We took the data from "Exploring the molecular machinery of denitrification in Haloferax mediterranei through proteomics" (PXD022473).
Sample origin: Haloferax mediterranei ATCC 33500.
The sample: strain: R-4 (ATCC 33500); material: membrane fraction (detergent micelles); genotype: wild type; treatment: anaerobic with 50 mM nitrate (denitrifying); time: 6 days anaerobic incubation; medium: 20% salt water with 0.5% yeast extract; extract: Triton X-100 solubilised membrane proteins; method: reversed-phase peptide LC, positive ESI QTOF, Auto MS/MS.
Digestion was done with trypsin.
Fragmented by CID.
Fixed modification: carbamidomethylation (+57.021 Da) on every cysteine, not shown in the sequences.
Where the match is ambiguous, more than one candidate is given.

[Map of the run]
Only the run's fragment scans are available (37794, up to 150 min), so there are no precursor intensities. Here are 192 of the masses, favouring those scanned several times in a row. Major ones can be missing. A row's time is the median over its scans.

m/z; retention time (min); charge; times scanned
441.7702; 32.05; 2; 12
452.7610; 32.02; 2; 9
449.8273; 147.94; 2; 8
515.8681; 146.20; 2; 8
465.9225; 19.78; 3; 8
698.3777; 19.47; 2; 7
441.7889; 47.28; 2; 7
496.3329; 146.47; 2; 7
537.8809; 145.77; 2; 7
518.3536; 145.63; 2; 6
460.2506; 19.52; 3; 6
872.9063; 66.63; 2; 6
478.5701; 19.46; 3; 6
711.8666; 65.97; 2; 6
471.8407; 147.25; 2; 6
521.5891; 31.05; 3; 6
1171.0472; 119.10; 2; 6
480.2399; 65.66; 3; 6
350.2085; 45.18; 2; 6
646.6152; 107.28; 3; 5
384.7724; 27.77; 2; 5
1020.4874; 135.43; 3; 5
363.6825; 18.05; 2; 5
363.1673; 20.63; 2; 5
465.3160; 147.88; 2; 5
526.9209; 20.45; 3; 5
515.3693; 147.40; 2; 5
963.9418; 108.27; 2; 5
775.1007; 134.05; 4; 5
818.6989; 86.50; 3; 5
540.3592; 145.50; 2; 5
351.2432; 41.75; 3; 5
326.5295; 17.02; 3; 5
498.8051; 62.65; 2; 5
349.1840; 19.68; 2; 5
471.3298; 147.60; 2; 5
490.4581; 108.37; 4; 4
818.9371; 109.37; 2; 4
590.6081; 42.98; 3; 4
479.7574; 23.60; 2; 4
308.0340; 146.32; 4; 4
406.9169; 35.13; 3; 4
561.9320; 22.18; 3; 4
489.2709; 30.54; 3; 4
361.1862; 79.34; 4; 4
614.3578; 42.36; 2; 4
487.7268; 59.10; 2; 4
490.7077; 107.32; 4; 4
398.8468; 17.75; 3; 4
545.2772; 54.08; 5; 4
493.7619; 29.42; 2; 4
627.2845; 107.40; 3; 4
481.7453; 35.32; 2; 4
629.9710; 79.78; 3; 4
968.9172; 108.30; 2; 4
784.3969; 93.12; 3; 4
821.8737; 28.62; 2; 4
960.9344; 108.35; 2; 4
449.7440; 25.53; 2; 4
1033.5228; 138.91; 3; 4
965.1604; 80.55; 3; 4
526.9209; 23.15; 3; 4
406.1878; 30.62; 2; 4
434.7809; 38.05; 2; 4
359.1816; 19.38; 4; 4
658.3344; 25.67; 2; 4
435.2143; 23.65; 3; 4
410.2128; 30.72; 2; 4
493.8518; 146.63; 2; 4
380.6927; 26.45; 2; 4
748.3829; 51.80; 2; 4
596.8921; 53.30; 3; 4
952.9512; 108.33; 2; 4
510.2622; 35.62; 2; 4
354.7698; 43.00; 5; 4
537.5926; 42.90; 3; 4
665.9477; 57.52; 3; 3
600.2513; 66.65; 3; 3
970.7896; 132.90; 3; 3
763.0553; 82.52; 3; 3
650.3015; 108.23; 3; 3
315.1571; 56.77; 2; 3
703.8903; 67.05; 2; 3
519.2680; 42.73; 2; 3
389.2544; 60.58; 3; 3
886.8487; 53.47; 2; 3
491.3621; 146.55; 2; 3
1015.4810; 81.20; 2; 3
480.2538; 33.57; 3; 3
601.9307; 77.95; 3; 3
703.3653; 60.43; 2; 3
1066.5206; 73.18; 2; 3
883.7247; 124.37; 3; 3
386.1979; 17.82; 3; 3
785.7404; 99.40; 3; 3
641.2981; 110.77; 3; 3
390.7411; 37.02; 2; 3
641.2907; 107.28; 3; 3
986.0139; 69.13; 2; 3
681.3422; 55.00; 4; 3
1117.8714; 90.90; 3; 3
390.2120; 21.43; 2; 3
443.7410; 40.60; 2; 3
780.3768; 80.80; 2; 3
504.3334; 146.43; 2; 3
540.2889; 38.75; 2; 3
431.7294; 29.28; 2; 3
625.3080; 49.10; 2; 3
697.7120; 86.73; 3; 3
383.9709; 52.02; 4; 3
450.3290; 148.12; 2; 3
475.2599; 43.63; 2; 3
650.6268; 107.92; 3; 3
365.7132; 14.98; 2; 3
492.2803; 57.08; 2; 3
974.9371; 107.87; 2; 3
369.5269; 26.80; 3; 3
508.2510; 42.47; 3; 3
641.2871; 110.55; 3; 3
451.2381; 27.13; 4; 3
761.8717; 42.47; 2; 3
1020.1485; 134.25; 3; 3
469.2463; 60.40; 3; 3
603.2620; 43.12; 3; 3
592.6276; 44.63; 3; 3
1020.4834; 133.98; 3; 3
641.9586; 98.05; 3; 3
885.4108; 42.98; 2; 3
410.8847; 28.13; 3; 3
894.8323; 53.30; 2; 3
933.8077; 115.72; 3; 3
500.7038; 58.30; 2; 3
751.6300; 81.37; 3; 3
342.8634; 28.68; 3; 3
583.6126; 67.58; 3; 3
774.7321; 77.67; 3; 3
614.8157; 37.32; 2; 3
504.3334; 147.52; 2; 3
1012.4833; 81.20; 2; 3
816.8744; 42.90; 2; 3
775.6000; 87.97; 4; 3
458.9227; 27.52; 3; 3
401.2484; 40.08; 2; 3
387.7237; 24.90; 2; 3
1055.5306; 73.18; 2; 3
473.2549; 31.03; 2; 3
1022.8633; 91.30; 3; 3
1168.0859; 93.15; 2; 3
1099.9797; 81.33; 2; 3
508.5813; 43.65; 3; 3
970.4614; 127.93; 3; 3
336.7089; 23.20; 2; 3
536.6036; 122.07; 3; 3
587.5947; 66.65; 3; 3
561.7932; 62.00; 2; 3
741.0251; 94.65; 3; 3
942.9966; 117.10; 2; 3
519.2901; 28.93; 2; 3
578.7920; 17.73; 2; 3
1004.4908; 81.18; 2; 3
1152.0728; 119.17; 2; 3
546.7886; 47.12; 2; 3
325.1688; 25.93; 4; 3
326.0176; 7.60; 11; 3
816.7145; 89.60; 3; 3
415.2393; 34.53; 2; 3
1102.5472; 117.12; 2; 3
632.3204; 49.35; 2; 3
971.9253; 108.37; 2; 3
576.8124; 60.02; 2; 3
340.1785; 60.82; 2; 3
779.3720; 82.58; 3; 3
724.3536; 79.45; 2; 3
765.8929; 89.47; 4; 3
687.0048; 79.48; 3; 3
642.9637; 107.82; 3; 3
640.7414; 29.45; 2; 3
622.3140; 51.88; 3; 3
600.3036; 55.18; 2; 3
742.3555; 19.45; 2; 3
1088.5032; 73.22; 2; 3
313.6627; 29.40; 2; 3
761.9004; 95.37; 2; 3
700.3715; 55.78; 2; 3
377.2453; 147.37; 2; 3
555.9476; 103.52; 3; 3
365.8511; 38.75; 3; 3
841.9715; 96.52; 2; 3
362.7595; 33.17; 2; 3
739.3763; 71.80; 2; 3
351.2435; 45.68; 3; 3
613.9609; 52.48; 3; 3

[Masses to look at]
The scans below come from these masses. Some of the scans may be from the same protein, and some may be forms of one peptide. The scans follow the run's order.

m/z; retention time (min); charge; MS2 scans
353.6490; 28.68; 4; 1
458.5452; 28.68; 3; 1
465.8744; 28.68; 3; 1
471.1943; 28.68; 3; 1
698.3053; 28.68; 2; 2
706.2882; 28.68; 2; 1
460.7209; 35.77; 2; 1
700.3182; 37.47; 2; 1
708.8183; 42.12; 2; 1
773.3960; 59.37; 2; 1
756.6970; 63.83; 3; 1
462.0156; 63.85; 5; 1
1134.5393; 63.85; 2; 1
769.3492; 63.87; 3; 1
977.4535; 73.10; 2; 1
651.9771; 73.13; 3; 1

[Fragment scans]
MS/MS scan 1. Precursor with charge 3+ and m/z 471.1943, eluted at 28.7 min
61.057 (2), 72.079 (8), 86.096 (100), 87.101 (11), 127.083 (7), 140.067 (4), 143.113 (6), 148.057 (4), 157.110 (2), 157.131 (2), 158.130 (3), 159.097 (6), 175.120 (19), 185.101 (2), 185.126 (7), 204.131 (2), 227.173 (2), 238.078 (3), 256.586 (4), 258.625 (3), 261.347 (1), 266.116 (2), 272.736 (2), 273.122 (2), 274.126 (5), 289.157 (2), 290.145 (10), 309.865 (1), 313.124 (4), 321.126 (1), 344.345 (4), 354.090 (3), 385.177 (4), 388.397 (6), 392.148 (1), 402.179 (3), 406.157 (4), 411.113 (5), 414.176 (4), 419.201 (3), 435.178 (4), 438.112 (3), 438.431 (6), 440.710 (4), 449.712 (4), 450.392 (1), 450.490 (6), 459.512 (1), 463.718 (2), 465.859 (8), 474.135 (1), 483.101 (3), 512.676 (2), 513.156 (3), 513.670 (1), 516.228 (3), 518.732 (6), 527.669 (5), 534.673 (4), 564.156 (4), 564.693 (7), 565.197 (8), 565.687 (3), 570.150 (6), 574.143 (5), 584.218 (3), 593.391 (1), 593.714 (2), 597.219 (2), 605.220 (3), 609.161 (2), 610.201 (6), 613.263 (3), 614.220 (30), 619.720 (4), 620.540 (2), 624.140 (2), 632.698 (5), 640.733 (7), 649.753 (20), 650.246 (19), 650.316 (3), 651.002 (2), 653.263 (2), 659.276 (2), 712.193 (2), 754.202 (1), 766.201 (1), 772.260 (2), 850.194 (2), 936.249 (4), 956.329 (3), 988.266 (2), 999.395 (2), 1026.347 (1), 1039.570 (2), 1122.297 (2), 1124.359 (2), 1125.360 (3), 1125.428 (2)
Peak labels: y1 +R = 175.120 | y2 +D = 290.145 | y4^2 +PE = 258.625 | y9^2 = 564.693 | y10^2 +V = 614.220 | y11^2 +A = 649.753 | b2 +LA = 185.126 | y1-H2O = 157.110 | y2-NH3 = 273.122 | y5-NH3 = 613.263 | y10-H2O^2 = 605.220 | y11-H2O^2 = 640.733 | a2 = 157.131 | Imm-V = 72.079 | Imm-L/I = 86.096 | Imm-L/I 13C = 87.101 | y9^2 13C = 565.197
Sequence: LAVSDEENPEDR with a calcium ion in place of two protons (+37.947 Da) (unlocalised) (prob. 90%)

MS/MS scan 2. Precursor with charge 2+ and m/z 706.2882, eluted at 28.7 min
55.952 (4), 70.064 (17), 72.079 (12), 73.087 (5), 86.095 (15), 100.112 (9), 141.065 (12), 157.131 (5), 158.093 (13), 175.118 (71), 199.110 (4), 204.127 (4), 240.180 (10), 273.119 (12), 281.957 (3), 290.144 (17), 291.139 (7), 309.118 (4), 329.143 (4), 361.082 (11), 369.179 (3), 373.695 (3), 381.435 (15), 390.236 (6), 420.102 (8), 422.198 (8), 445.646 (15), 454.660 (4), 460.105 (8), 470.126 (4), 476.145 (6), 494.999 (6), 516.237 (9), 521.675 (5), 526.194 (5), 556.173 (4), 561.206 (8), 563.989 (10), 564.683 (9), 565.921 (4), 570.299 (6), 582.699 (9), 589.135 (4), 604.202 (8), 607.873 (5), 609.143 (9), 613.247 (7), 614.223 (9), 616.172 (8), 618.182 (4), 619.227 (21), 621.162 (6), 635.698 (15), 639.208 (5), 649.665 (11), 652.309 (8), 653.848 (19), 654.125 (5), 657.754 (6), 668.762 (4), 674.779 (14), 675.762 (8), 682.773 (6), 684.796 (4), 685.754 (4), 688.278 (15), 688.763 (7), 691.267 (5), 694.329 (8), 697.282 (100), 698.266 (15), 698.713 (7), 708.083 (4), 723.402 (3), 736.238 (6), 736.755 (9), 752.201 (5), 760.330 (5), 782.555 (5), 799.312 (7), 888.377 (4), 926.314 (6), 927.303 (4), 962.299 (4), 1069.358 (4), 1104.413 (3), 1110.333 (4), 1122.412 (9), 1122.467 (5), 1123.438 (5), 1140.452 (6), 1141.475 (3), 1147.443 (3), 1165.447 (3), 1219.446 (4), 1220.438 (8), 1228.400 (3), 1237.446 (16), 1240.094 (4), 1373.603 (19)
The same neutral mass as scan 1, in a different charge state and at about the same time. A modification may sit on another residue here, which would move the fragments between the two sites. The peaks in common include scan 1's y1, y2, y9^2 and y10^2.
Peak labels: y1 +R = 175.118 | y2 +D = 290.144 | y4 +PE = 516.237 | y7 +E(ca)EN = 926.314 | y9^2 +SD = 564.683 | y10^2 +V = 614.223 | b10 = 1122.412 | b11 +D = 1237.446 | y1-NH3 = 158.093 | y2-NH3 = 273.119 | y5-NH3 = 613.247 | y7-H2O^2 = 454.660 | y9-NH3^2 = 556.173 | b10-H2O = 1104.413 | b11-H2O = 1219.446 | a2 = 157.131 | p-H2O^2 = 697.282 | Imm-P = 70.064 | Imm-V = 72.079 | Imm-L/I = 86.095
Sequence: LAVSDEENPEDR plus a calcium ion in place of two protons (+37.947 Da), site not determined (prob. 90%)

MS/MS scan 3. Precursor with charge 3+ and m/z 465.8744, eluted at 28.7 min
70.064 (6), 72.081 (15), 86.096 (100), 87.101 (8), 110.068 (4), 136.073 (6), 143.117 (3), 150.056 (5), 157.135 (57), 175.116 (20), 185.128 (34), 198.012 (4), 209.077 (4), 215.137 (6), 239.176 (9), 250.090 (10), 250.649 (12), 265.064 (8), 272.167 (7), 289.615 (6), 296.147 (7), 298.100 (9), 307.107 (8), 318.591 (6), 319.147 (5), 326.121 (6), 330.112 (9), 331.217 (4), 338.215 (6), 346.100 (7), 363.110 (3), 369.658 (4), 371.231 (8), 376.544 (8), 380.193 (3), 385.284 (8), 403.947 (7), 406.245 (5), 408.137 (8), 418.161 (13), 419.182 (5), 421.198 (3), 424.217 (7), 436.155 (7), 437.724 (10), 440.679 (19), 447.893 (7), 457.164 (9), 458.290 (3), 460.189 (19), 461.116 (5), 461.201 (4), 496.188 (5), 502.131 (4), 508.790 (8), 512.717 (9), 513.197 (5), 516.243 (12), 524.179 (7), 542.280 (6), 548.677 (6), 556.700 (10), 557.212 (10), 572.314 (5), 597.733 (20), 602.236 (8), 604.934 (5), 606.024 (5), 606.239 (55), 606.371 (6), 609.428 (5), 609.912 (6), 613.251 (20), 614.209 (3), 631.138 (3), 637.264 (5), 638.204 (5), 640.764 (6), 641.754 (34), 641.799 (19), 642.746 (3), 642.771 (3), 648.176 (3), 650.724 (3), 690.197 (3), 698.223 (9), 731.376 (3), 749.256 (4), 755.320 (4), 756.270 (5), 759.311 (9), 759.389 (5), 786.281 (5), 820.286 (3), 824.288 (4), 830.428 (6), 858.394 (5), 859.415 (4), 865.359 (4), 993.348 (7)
Relative to scan 1, this peptide measures about 15.96 Da lighter. Shared peaks include scan 1's b2 and y1. Moved by the same mass, divided by the ion's charge: that scan's y9^2 to 556.700, y10^2 to 606.239.
Peak labels: y1 +R = 175.116 | y3 +ED = 419.182 | y4 +P = 516.243 | y6 +EN = 759.311 | y8^2 +DE(na) = 513.197 | y9^2 +S = 556.700 | y10^2 +V = 606.239 | y11^2 +A = 641.754 | b2 +LA = 185.128 | b4 +VS = 371.231 | b6 +DE(na) = 637.264 | y5-NH3 = 613.251 | y10-NH3^2 = 597.733 | a2 = 157.135 | p-NH3^3 = 460.189 | Imm-P = 70.064 | Imm-V = 72.081 | Imm-L/I = 86.096
Sequence: LAVSDEENPEDR + a sodium ion in place of a proton (+21.982 Da) (site open) (prob. 90%)

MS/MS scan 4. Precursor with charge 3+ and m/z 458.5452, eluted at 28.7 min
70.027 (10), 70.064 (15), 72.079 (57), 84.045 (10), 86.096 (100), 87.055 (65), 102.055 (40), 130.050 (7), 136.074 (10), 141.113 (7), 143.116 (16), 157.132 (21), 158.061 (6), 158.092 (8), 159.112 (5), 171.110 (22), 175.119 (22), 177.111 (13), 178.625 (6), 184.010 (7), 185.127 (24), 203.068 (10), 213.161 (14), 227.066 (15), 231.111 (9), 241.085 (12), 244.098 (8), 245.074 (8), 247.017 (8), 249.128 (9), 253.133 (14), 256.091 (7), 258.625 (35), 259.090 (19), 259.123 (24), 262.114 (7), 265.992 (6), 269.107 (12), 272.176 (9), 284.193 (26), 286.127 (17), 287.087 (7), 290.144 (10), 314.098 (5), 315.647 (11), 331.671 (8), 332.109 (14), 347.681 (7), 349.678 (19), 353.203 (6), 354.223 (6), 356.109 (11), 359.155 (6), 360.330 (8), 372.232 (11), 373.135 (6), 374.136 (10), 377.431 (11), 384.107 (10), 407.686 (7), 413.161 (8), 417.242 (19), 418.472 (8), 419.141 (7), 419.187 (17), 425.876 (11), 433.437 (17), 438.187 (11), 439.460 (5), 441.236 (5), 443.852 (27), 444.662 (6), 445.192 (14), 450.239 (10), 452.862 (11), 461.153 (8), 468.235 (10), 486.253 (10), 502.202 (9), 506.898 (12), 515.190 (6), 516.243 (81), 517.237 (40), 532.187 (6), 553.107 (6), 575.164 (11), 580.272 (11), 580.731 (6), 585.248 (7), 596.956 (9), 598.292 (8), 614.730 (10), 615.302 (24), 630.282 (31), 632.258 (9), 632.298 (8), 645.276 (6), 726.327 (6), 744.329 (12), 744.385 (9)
Against scan 3, this peptide measures about 21.99 Da lighter. The peaks in common include that scan's b2, y1, y3 and y4. Moved by the same mass, divided by the ion's charge: scan 3's y8^2 to 502.202.
Peak labels: y1 +R = 175.119 | y2 +D = 290.144 | y3 +E = 419.187 | y4 +P = 516.243 | y4^2 = 258.625 | y5 +N = 630.282 | y5^2 = 315.647 | y8^2 +DEE = 502.202 | b2 +LA = 185.127 | b3 +V = 284.193 | b5 +SD = 486.253 | b6 +E = 615.302 | b7 +E = 744.329 | y1-NH3 = 158.092 | b7-H2O = 726.327 | a2 = 157.132 | p-NH3^3 = 452.862 | int SDE-H2O = 314.098 | int SDE = 332.109 | int EEN = 373.135 | int SDEE = 461.153 | Imm-P = 70.064 | Imm-V = 72.079 | Imm-E-H2O = 84.045 | Imm-L/I = 86.096 | Imm-N = 87.055 | Imm-E = 102.055
Sequence: LAVSDEENPEDR (prob. 99%)

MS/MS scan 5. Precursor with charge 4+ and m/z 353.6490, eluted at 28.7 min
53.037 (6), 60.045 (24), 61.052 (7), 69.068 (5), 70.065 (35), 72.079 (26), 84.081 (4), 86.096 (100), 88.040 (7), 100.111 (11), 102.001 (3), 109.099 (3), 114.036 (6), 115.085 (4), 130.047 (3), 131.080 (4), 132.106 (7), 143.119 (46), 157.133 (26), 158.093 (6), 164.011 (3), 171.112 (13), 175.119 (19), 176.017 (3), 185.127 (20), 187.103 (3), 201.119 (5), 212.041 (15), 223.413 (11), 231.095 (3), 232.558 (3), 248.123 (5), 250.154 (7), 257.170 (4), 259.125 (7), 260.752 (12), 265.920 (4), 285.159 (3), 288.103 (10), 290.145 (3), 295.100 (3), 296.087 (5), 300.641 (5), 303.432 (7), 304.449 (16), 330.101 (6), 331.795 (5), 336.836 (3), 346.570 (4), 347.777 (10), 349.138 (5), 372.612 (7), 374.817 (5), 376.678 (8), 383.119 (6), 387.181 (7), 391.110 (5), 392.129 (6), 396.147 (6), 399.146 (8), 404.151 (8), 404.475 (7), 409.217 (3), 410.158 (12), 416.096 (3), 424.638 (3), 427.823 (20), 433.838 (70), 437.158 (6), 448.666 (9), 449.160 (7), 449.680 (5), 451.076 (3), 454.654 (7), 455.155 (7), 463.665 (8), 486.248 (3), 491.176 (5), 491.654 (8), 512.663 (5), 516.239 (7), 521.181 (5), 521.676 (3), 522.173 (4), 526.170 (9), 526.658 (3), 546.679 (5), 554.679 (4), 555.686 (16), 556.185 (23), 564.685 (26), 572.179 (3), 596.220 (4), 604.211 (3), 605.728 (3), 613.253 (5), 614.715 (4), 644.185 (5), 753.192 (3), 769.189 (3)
Against scan 4, this peptide measures about 37.95 Da heavier. Recurring here: scan 4's b2, b5, y1, y2 and y4. Moved by the same mass, divided by the ion's charge: that scan's y8^2 to 521.181.
Peak labels: y1 +R = 175.119 | y2 +D = 290.145 | y4 +PE = 516.239 | y6^2 +E(k)N = 399.146 | y7^2 +E = 463.665 | y8^2 +D = 521.181 | y9^2 +S = 564.685 | b2 +LA = 185.127 | b5 +VSD = 486.248 | y1-NH3 = 158.093 | y5-NH3 = 613.253 | y7-H2O^2 = 454.654 | y7-NH3^2 = 455.155 | y8-NH3^2 = 512.663 | y9-H2O^2 = 555.686 | y9-NH3^2 = 556.185 | a2 = 157.133 | Imm-S = 60.045 | Imm-P = 70.065 | Imm-V = 72.079 | Imm-L/I = 86.096 | Imm-D = 88.040
Sequence: LAVSDEENPEDR plus a potassium ion in place of a proton (+37.956 Da), site not determined (prob. 90%)

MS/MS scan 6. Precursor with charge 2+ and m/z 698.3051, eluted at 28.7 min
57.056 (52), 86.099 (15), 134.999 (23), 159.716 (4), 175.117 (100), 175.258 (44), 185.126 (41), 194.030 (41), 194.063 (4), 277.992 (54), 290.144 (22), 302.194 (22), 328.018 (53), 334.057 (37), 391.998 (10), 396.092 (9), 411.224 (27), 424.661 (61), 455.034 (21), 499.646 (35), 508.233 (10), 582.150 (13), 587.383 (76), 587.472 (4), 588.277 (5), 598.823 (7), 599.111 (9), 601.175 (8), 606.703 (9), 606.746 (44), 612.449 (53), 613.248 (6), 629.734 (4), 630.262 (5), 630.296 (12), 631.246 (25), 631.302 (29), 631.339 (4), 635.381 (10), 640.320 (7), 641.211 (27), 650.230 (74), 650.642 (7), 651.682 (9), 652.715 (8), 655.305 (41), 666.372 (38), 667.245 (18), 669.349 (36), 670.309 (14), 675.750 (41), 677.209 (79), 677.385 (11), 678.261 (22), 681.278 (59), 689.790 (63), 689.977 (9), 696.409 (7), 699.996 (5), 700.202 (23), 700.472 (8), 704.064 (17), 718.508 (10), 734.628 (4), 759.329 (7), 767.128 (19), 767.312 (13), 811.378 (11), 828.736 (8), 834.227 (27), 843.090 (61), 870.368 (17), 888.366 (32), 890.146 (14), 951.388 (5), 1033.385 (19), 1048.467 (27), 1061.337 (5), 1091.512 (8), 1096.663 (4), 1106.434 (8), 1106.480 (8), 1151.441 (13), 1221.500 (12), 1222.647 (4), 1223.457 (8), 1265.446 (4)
Compared with scan 4, this peptide measures about 21.98 Da heavier. Shared peaks include that scan's b2, y1, y2 and y5. Moved by the same mass: scan 4's b5 to 508.233.
Peak labels: y1 +R = 175.117 | y2 +D = 290.144 | y5 +NPE = 630.296 | y6 +E = 759.329 | y7 +E = 888.366 | b2 +LA = 185.126 | b5 +VSD(na) = 508.233 | b10 = 1106.480 | b11 +D = 1221.500 | y5-NH3 = 613.248 | y7-H2O = 870.368 | p-NH3^2 = 689.790 | Imm-L/I = 86.099
Sequence: LAVSDEENPEDR, carrying a sodium ion in place of a proton (+21.982 Da) at an undetermined site (prob. 90%)

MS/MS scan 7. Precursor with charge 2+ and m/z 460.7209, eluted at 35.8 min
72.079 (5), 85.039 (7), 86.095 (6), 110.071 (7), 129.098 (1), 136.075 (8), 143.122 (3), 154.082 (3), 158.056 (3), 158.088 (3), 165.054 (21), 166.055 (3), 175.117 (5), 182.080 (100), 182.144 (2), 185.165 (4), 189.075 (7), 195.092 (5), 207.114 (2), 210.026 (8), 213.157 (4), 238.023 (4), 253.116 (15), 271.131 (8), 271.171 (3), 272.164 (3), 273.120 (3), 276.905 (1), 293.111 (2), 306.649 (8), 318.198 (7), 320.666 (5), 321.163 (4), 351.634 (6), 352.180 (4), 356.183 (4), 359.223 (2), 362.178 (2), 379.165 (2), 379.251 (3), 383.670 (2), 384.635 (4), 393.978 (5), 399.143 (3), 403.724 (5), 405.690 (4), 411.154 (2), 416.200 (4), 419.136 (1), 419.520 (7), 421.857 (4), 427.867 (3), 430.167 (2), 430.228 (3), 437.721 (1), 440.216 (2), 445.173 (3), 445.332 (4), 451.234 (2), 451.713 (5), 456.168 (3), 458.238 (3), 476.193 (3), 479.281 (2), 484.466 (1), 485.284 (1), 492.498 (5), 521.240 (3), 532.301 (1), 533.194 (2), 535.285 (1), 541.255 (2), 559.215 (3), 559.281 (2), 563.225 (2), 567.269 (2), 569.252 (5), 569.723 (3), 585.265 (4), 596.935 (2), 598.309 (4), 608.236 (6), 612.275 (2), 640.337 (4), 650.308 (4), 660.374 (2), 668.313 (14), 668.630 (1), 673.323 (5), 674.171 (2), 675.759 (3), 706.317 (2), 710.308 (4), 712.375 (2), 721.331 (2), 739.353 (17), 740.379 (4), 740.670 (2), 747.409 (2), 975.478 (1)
Peak labels: y1 +Y = 182.080 | y2 +A = 253.116 | y3 +V = 352.180 | b3 +TCH = 399.143 | b4 +G = 456.168 | b5 +I = 569.252 | b6 +V = 668.313 | b7 +A = 739.353 | b6-H2O = 650.308 | b7-H2O = 721.331 | a5 = 541.255 | p-H2O^2 = 451.713 | Imm-V = 72.079 | Imm-L/I = 86.095 | Imm-H = 110.071 | Imm-Y = 136.075
Sequence: TCHGIVAY (prob. 95%)

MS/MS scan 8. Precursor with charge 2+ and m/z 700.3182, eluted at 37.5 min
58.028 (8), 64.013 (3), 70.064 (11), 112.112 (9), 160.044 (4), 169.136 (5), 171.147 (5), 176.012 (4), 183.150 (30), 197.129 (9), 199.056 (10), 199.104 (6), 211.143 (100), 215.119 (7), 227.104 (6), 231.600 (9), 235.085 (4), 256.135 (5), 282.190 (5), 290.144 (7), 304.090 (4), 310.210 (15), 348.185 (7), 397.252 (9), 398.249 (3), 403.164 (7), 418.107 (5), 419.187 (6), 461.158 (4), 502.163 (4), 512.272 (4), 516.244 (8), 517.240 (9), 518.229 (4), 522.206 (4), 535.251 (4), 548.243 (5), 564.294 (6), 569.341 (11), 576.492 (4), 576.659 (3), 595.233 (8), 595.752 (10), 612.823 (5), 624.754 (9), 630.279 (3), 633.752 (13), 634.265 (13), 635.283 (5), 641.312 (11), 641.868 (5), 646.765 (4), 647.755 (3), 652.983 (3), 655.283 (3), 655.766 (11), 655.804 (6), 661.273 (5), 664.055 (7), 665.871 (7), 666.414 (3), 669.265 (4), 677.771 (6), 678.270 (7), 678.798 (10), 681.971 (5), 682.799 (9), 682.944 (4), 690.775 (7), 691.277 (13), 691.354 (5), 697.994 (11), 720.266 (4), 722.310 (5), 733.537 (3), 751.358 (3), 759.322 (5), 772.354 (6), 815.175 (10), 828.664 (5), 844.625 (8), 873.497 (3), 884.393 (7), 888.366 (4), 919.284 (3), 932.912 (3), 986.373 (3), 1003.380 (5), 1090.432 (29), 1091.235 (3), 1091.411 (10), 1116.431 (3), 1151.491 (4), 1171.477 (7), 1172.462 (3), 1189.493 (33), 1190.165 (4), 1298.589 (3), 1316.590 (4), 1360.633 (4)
Against scan 4, the neutral mass is about 26.01 Da heavier. The peaks in common include scan 4's y2, y3, y4 and y5. Shifted by that mass: scan 4's b3 to 310.210, b5 to 512.272, b6 to 641.312.
Peak labels: y2 +DR = 290.144 | y3 +E = 419.187 | y4 +P = 516.244 | y5 +N = 630.279 | y6 +E = 759.322 | y7 +E = 888.366 | y8 +D = 1003.380 | y9 +S = 1090.432 | y10 +V = 1189.493 | b2 +(+26)-LA = 211.143 | b3 +V = 310.210 | b4 +S = 397.252 | b5 +D = 512.272 | b6 +E = 641.312 | b8 +EN = 884.393 | y8-NH3 = 986.373 | y10-H2O = 1171.477 | y10-NH3 = 1172.462 | a1 = 112.112 | a2 = 183.150 | Imm-P = 70.064
Sequence: (+26)-LAVSDEENPEDR (prob. 85%) or something unlisted (prob. 15%)

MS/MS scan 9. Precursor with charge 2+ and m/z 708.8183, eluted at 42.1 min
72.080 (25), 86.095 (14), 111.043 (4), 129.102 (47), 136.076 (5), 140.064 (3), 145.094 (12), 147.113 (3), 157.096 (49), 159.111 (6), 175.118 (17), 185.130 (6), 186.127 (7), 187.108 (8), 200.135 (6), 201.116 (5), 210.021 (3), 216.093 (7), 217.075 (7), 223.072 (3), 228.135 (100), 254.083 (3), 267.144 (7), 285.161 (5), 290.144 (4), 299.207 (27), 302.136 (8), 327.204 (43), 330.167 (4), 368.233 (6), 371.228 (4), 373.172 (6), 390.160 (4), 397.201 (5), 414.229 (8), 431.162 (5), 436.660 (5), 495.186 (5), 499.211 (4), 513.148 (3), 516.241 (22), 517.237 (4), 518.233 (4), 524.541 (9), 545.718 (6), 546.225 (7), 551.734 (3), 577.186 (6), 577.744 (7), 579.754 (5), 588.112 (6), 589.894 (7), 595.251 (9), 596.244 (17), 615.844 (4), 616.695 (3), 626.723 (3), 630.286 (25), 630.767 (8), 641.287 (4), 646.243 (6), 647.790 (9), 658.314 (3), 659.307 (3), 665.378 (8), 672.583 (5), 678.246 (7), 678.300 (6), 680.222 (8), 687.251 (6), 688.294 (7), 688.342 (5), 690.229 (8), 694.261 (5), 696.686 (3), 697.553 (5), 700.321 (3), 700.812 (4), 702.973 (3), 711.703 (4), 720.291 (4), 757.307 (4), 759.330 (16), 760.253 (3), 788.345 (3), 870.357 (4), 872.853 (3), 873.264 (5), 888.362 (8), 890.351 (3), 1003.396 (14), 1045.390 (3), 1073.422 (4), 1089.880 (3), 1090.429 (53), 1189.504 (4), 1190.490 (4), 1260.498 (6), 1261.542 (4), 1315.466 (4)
Relative to scan 4, the neutral mass is about 43.01 Da heavier. Shared peaks include that scan's y1, y2, y4 and y5. Moved by the same mass: scan 4's b2 to 228.135, b3 to 327.204, b6 to 658.314.
Peak labels: y1 +R = 175.118 | y2 +D = 290.144 | y4 +PE = 516.241 | y5 +N = 630.286 | y6 +E = 759.330 | y7 +E = 888.362 | y8 +D = 1003.396 | y9 +S = 1090.429 | y9^2 = 545.718 | y10 +V = 1189.504 | y10^2 = 595.251 | y11^2 +A = 630.767 | b1 +(carb)-L = 157.096 | b2 +A = 228.135 | b3 +V = 327.204 | b4 +S = 414.229 | b6 +DE = 658.314 | y4-NH3 = 499.211 | y7-H2O = 870.357 | y9-NH3 = 1073.422 | a1 = 129.102 | a3 = 299.207 | int VS = 187.108 | int VSD = 302.136 | int AVSD = 373.172 | Imm-V = 72.080 | Imm-L/I = 86.095 | y9^2 13C = 546.225
Sequence: (carb)-LAVSDEENPEDR (prob. 90%)

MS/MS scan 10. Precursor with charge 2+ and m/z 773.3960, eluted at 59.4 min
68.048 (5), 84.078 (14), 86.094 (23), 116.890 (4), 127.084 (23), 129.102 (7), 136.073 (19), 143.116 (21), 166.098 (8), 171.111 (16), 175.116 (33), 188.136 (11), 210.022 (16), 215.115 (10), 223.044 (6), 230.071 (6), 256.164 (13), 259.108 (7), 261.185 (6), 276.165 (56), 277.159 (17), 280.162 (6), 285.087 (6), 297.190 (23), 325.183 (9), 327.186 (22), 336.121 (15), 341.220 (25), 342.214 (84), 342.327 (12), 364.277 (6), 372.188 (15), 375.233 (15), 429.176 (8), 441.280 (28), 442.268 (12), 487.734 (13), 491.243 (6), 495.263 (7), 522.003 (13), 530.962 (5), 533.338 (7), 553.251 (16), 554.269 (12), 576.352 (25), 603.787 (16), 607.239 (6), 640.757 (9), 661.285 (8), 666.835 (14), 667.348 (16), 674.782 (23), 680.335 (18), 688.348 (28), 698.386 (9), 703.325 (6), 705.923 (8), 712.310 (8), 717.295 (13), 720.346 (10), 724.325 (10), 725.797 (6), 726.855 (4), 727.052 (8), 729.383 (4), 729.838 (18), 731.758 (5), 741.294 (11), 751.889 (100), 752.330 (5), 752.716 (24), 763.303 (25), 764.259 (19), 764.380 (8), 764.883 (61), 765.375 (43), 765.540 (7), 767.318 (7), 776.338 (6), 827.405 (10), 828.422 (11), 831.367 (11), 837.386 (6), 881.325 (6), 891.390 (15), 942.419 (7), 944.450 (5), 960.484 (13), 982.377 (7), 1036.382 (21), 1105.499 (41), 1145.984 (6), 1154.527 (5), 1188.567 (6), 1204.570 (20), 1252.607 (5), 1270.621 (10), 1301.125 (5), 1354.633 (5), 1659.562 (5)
Peak labels: y1 +R = 175.116 | y2 +T = 276.165 | y3 +V = 375.233 | y5 +WH = 698.386 | y6 +E = 827.405 | y8 +YD = 1105.499 | y8^2 = 553.251 | y9 +V = 1204.570 | y10^2 +K(carb) = 688.348 | b2 +GI = 171.111 | b3 +K(carb) = 342.214 | b4 +V = 441.280 | b10 = 1270.621 | y4-NH3 = 495.263 | b3-NH3 = 325.183 | b7-NH3 = 831.367 | b9-NH3 = 1154.527 | b10-H2O = 1252.607 | b11-NH3 = 1354.633 | a2 = 143.116 | p-H2O^2 = 764.380 | p-NH3^2 = 764.883 | Imm-L/I = 86.094 | Imm-Y = 136.073
Sequence: GIK(carb)VYDEWHVTR (prob. 80%) or (carb)-GIKVYDEWHVTR (prob. 10%)
These differ only in where the modification sits.

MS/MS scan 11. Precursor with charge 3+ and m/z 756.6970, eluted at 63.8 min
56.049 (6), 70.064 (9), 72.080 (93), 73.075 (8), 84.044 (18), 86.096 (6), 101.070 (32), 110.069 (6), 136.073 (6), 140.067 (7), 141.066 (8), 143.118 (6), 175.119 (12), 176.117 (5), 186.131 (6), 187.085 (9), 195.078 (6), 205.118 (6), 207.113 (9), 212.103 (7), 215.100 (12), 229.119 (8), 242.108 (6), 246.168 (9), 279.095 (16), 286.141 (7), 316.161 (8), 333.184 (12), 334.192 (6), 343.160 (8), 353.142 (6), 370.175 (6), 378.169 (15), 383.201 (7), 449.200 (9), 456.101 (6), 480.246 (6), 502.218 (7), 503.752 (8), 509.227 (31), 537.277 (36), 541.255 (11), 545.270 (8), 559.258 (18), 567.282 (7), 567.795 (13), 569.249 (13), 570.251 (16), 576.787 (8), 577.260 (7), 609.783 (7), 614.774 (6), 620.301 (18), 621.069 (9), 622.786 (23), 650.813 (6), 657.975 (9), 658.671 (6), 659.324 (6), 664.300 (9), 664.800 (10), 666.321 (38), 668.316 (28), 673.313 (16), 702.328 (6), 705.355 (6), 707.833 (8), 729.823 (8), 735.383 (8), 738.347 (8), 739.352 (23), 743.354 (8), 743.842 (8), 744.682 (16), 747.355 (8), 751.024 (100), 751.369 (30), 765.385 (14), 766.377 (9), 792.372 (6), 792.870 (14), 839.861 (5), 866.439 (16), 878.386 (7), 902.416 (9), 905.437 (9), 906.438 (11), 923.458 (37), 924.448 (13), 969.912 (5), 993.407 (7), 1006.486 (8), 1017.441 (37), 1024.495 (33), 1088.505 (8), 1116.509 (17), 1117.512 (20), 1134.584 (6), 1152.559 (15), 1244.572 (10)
Relative to scan 7, this peptide measures about 1347.64 Da heavier. Shared peaks include that scan's b5, b6 and b7.
Peak labels: y1 +R = 175.119 | y3 +SA = 333.184 | y5 +GF = 537.277 | y6 +E = 666.321 | y7 +V = 765.385 | y7^2 = 383.201 | y8 +T = 866.439 | y9 +G = 923.458 | y10 +T = 1024.495 | y11 +Q = 1152.559 | y11^2 = 576.787 | b5 = 569.249 | b6 +V = 668.316 | b7 +A = 739.352 | b7^2 = 370.175 | b8 +Y = 902.416 | b9 +D = 1017.441 | b9^2 = 509.227 | b10 +V = 1116.509 | b11 +Q = 1244.572 | b11^2 = 622.786 | b12^2 +T = 673.313 | y3-NH3 = 316.161 | y9-H2O = 905.437 | y9-NH3 = 906.438 | y10-H2O = 1006.486 | y10-H2O^2 = 503.752 | y15-NH3^2 = 792.372 | b12-H2O^2 = 664.300 | b12-NH3^2 = 664.800 | b14-NH3^2 = 743.842 | b15-H2O^2 = 792.870 | a5 = 541.255 | p-NH3^3 = 751.024 | int VE = 229.119 | int YD = 279.095 | int VEG = 286.141 | int DVQ = 343.160 | int VAYD = 449.200 | Imm-V = 72.080 | Imm-E-H2O = 84.044 | Imm-L/I = 86.096 | Imm-Q = 101.070 | Imm-H = 110.069 | Imm-Y = 136.073 | b10 13C = 1117.512
Sequence: TCHGIVAYDVQTGTVEGFSAR (prob. 99%)

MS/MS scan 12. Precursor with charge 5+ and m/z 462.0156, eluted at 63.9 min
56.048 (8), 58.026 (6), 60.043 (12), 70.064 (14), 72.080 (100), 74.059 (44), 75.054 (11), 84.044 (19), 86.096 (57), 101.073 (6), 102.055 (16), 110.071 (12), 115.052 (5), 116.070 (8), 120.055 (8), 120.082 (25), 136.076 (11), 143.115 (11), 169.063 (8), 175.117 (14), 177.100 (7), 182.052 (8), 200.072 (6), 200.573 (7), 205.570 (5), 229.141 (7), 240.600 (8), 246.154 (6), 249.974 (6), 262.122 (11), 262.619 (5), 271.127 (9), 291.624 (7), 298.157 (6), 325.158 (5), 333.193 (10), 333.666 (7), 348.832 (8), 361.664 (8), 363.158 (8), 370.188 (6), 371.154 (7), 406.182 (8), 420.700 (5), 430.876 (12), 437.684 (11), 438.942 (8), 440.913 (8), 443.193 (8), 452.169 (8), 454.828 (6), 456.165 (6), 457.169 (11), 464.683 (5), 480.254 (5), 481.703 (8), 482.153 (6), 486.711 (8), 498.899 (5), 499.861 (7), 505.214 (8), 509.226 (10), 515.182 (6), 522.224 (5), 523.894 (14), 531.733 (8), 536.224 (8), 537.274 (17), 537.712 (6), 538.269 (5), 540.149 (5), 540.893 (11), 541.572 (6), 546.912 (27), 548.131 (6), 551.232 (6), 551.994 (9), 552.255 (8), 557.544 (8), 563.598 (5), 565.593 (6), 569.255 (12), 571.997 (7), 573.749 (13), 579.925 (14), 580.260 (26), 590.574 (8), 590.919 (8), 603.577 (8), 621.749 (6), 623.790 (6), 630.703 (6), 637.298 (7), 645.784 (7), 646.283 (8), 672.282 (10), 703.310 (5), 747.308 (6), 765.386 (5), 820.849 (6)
Peak labels: none made
Sequence: no peptide assigned

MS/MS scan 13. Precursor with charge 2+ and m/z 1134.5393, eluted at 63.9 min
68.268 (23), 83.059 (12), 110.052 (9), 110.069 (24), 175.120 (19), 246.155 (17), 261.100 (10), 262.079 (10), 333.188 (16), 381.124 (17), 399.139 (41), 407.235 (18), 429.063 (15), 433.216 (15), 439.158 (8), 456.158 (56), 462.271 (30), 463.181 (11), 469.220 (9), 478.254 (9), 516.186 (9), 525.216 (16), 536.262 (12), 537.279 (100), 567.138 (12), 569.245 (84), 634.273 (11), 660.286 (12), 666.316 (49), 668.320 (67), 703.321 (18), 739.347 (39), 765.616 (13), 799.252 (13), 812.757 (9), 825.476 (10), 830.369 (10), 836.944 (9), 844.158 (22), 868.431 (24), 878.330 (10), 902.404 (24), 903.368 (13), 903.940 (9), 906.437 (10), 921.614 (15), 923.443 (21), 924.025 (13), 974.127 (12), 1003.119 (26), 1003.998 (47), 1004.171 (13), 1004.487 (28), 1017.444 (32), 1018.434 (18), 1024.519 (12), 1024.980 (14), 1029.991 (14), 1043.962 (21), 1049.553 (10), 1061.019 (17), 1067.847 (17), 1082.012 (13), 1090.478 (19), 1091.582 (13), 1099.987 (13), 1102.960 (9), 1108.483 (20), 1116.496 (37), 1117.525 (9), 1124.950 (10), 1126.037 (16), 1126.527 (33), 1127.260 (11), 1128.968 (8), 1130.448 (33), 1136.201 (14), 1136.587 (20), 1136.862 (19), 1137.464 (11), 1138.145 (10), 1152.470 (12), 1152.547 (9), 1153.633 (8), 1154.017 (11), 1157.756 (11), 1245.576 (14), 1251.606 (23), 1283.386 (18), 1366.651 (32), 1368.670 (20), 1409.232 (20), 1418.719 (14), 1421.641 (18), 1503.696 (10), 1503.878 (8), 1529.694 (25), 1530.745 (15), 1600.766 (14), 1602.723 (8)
Same neutral mass as scan 11, in a different charge state and at about the same time. The peaks in common include scan 11's b10, y1, y3, y5, y6, y9, y10 and y11.
Peak labels: y1 +R = 175.120 | y2 +A = 246.155 | y3 +S = 333.188 | y5 +GF = 537.279 | y6 +E = 666.316 | y9 +GTV = 923.443 | y10 +T = 1024.519 | y11 +Q = 1152.547 | y12 +V = 1251.606 | y13 +D = 1366.651 | y14 +Y = 1529.694 | y15 +A = 1600.766 | y19^2 = 1003.998 | b2 +TC = 262.079 | b3 +H = 399.139 | b4 +G = 456.158 | b5 +I = 569.245 | b6 +V = 668.320 | b7 +A = 739.347 | b8 +Y = 902.404 | b9 +D = 1017.444 | b10 +V = 1116.496 | b14 = 1503.696 | b15 +V = 1602.723 | y9-NH3 = 906.437 | b3-H2O = 381.124 | p-NH3^2 = 1126.037 | int HGIV = 407.235 | Imm-H = 110.069
Sequence: TCHGIVAYDVQTGTVEGFSAR (prob. 99%)

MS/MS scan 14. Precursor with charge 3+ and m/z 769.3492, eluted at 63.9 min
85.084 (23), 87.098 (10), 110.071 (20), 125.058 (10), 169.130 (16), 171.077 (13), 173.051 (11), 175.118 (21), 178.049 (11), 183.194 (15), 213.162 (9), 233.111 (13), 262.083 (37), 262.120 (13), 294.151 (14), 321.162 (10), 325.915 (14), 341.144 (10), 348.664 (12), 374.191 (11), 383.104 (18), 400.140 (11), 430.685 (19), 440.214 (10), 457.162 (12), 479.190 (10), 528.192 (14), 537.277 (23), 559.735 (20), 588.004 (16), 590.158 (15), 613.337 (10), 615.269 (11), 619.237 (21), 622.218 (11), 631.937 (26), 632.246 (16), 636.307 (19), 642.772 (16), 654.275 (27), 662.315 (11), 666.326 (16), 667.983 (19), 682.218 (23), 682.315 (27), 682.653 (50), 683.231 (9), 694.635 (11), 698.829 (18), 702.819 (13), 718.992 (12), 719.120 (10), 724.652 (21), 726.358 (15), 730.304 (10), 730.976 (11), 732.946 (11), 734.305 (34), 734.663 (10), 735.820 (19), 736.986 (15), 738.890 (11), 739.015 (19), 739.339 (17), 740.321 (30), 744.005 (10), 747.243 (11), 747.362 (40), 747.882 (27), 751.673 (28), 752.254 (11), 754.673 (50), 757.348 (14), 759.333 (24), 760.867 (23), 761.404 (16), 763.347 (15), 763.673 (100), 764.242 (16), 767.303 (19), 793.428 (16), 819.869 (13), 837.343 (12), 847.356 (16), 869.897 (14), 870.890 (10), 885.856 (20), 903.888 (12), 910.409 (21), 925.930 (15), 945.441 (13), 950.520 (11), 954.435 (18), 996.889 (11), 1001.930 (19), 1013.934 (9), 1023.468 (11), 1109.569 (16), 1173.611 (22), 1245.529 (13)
Peak labels: none made
Sequence: unknown

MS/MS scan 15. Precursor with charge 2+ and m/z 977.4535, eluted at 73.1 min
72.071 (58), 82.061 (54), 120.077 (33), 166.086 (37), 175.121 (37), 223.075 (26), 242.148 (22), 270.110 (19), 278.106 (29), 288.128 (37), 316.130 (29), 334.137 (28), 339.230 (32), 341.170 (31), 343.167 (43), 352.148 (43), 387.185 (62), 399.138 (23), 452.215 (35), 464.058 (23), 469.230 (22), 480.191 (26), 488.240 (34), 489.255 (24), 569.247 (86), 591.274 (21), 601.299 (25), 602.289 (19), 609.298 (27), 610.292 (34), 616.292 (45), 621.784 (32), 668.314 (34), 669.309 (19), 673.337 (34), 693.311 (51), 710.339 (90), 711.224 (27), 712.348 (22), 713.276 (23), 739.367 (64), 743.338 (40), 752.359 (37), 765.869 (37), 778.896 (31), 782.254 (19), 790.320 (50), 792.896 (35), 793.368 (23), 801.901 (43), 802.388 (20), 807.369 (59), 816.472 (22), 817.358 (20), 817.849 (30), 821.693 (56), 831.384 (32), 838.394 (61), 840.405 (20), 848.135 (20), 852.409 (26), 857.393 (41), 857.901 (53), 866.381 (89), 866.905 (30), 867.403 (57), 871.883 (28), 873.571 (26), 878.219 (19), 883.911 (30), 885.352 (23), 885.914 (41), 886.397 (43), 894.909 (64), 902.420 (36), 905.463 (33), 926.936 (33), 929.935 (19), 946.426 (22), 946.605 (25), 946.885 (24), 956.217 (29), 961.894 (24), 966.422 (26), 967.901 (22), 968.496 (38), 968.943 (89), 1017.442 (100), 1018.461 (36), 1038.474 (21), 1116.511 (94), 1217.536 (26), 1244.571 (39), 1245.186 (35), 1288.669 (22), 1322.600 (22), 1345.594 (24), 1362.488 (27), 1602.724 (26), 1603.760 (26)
Compared with scan 13, this peptide measures about 314.17 Da lighter. Shared peaks include scan 13's b3, b5, b6, b8, b9 and b10. Moved by the same mass: scan 13's y6 to 352.148 (y3 here), y10 to 710.339 (y7 here), y11 to 838.394 (y8 here).
Peak labels: y1 +F = 166.086 | y3 +EG = 352.148 | y6 +GTV = 609.298 | y7 +T = 710.339 | y8 +Q = 838.394 | y17^2 = 926.936 | b3 +TCH = 399.138 | b5 +GI = 569.247 | b6 +V = 668.314 | b7 +A = 739.367 | b8 +Y = 902.420 | b9 +D = 1017.442 | b10 +V = 1116.511 | b11 +Q = 1244.571 | b14^2 +TGT = 752.359 | b17^2 +VEG = 894.909 | y3-H2O = 334.137 | y6-H2O = 591.274 | b13-NH3^2 = 693.311 | b14-H2O^2 = 743.338 | b15-NH3^2 = 793.368 | b16-H2O^2 = 857.393 | b16-NH3^2 = 857.901 | b17-H2O^2 = 885.914 | b17-NH3^2 = 886.397 | p-NH3^2 = 968.943 | int GTVE = 387.185
Sequence: TCHGIVAYDVQTGTVEGF (prob. 99%)

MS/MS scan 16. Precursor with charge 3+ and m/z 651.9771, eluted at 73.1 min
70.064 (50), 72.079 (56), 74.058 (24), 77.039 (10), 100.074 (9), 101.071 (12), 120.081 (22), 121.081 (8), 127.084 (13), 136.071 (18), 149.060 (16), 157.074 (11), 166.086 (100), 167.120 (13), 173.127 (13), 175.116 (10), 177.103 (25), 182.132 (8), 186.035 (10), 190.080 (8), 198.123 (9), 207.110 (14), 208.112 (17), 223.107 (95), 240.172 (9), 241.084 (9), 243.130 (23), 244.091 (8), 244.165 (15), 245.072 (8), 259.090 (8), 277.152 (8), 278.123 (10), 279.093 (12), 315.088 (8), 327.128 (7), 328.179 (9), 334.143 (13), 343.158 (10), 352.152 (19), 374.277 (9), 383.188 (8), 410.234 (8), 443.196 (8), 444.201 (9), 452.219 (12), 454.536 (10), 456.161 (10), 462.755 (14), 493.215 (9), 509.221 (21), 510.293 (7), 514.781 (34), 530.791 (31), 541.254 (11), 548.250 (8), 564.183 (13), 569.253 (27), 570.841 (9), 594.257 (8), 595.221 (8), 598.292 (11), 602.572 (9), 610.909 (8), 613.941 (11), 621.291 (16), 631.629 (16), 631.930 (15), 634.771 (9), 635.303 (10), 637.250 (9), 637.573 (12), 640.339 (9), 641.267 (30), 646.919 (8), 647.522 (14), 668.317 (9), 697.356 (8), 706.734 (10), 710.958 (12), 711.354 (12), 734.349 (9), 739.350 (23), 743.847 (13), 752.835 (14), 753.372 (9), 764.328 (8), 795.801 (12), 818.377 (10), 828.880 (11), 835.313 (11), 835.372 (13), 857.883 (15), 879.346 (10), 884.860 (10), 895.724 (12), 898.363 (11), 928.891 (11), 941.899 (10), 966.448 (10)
The same neutral mass as scan 15, in a different charge state and at about the same time. Recurring here: that scan's b5, b6, b7, y1 and y3.
Peak labels: y1 +F = 166.086 | y2 +G = 223.107 | y3 +E = 352.152 | b4 = 456.161 | b5 +I = 569.253 | b6 +V = 668.317 | b7 +A = 739.350 | b9^2 +YD = 509.221 | y3-H2O = 334.143 | b14-NH3^2 = 743.847 | b16-NH3^2 = 857.883 | a5 = 541.254 | a7 = 711.354 | int DVQ = 343.158 | Imm-V = 72.079 | Imm-Q = 101.071 | Imm-F = 120.081
Sequence: TCHGIVAYDVQTGTVEGF (prob. 90%)

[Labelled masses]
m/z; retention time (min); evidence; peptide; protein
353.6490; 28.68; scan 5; LAVSDEENPEDR with a potassium ion in place of a proton (+37.956 Da) (unlocalised); sdhA
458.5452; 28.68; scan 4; LAVSDEENPEDR; sdhA
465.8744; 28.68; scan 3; LAVSDEENPEDR with a sodium ion in place of a proton (+21.982 Da) (unlocalised); sdhA
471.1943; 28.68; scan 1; LAVSDEENPEDR with a calcium ion in place of two protons (+37.947 Da); the site is not settled; sdhA
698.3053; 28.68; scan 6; LAVSDEENPEDR with a sodium ion in place of a proton (+21.982 Da); the site is not settled; sdhA
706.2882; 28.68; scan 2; LAVSDEENPEDR, carrying a calcium ion in place of two protons (+37.947 Da) at an undetermined site; sdhA
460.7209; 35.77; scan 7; TCHGIVAY; sdhA
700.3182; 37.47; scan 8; (+26)-LAVSDEENPEDR; sdhA
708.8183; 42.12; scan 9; (carb)-LAVSDEENPEDR; sdhA
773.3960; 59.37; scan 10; GIK(carb)VYDEWHVTR (site uncertain); sdhA
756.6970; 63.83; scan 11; TCHGIVAYDVQTGTVEGFSAR; sdhA
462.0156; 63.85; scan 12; unlabelled; -
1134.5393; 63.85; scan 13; TCHGIVAYDVQTGTVEGFSAR; sdhA
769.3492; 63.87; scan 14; unlabelled; -
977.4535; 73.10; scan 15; TCHGIVAYDVQTGTVEGF; sdhA
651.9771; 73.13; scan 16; TCHGIVAYDVQTGTVEGF; sdhA

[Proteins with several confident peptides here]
- Scans 1, 2, 3, 4, 5, 6, 7, 8, 9, 10, 11, 13, 15 and 16: 5 peptides of succinate dehydrogenase (sdhA, I3R8D5). These scans cover residues 144-188 of its 615 residues.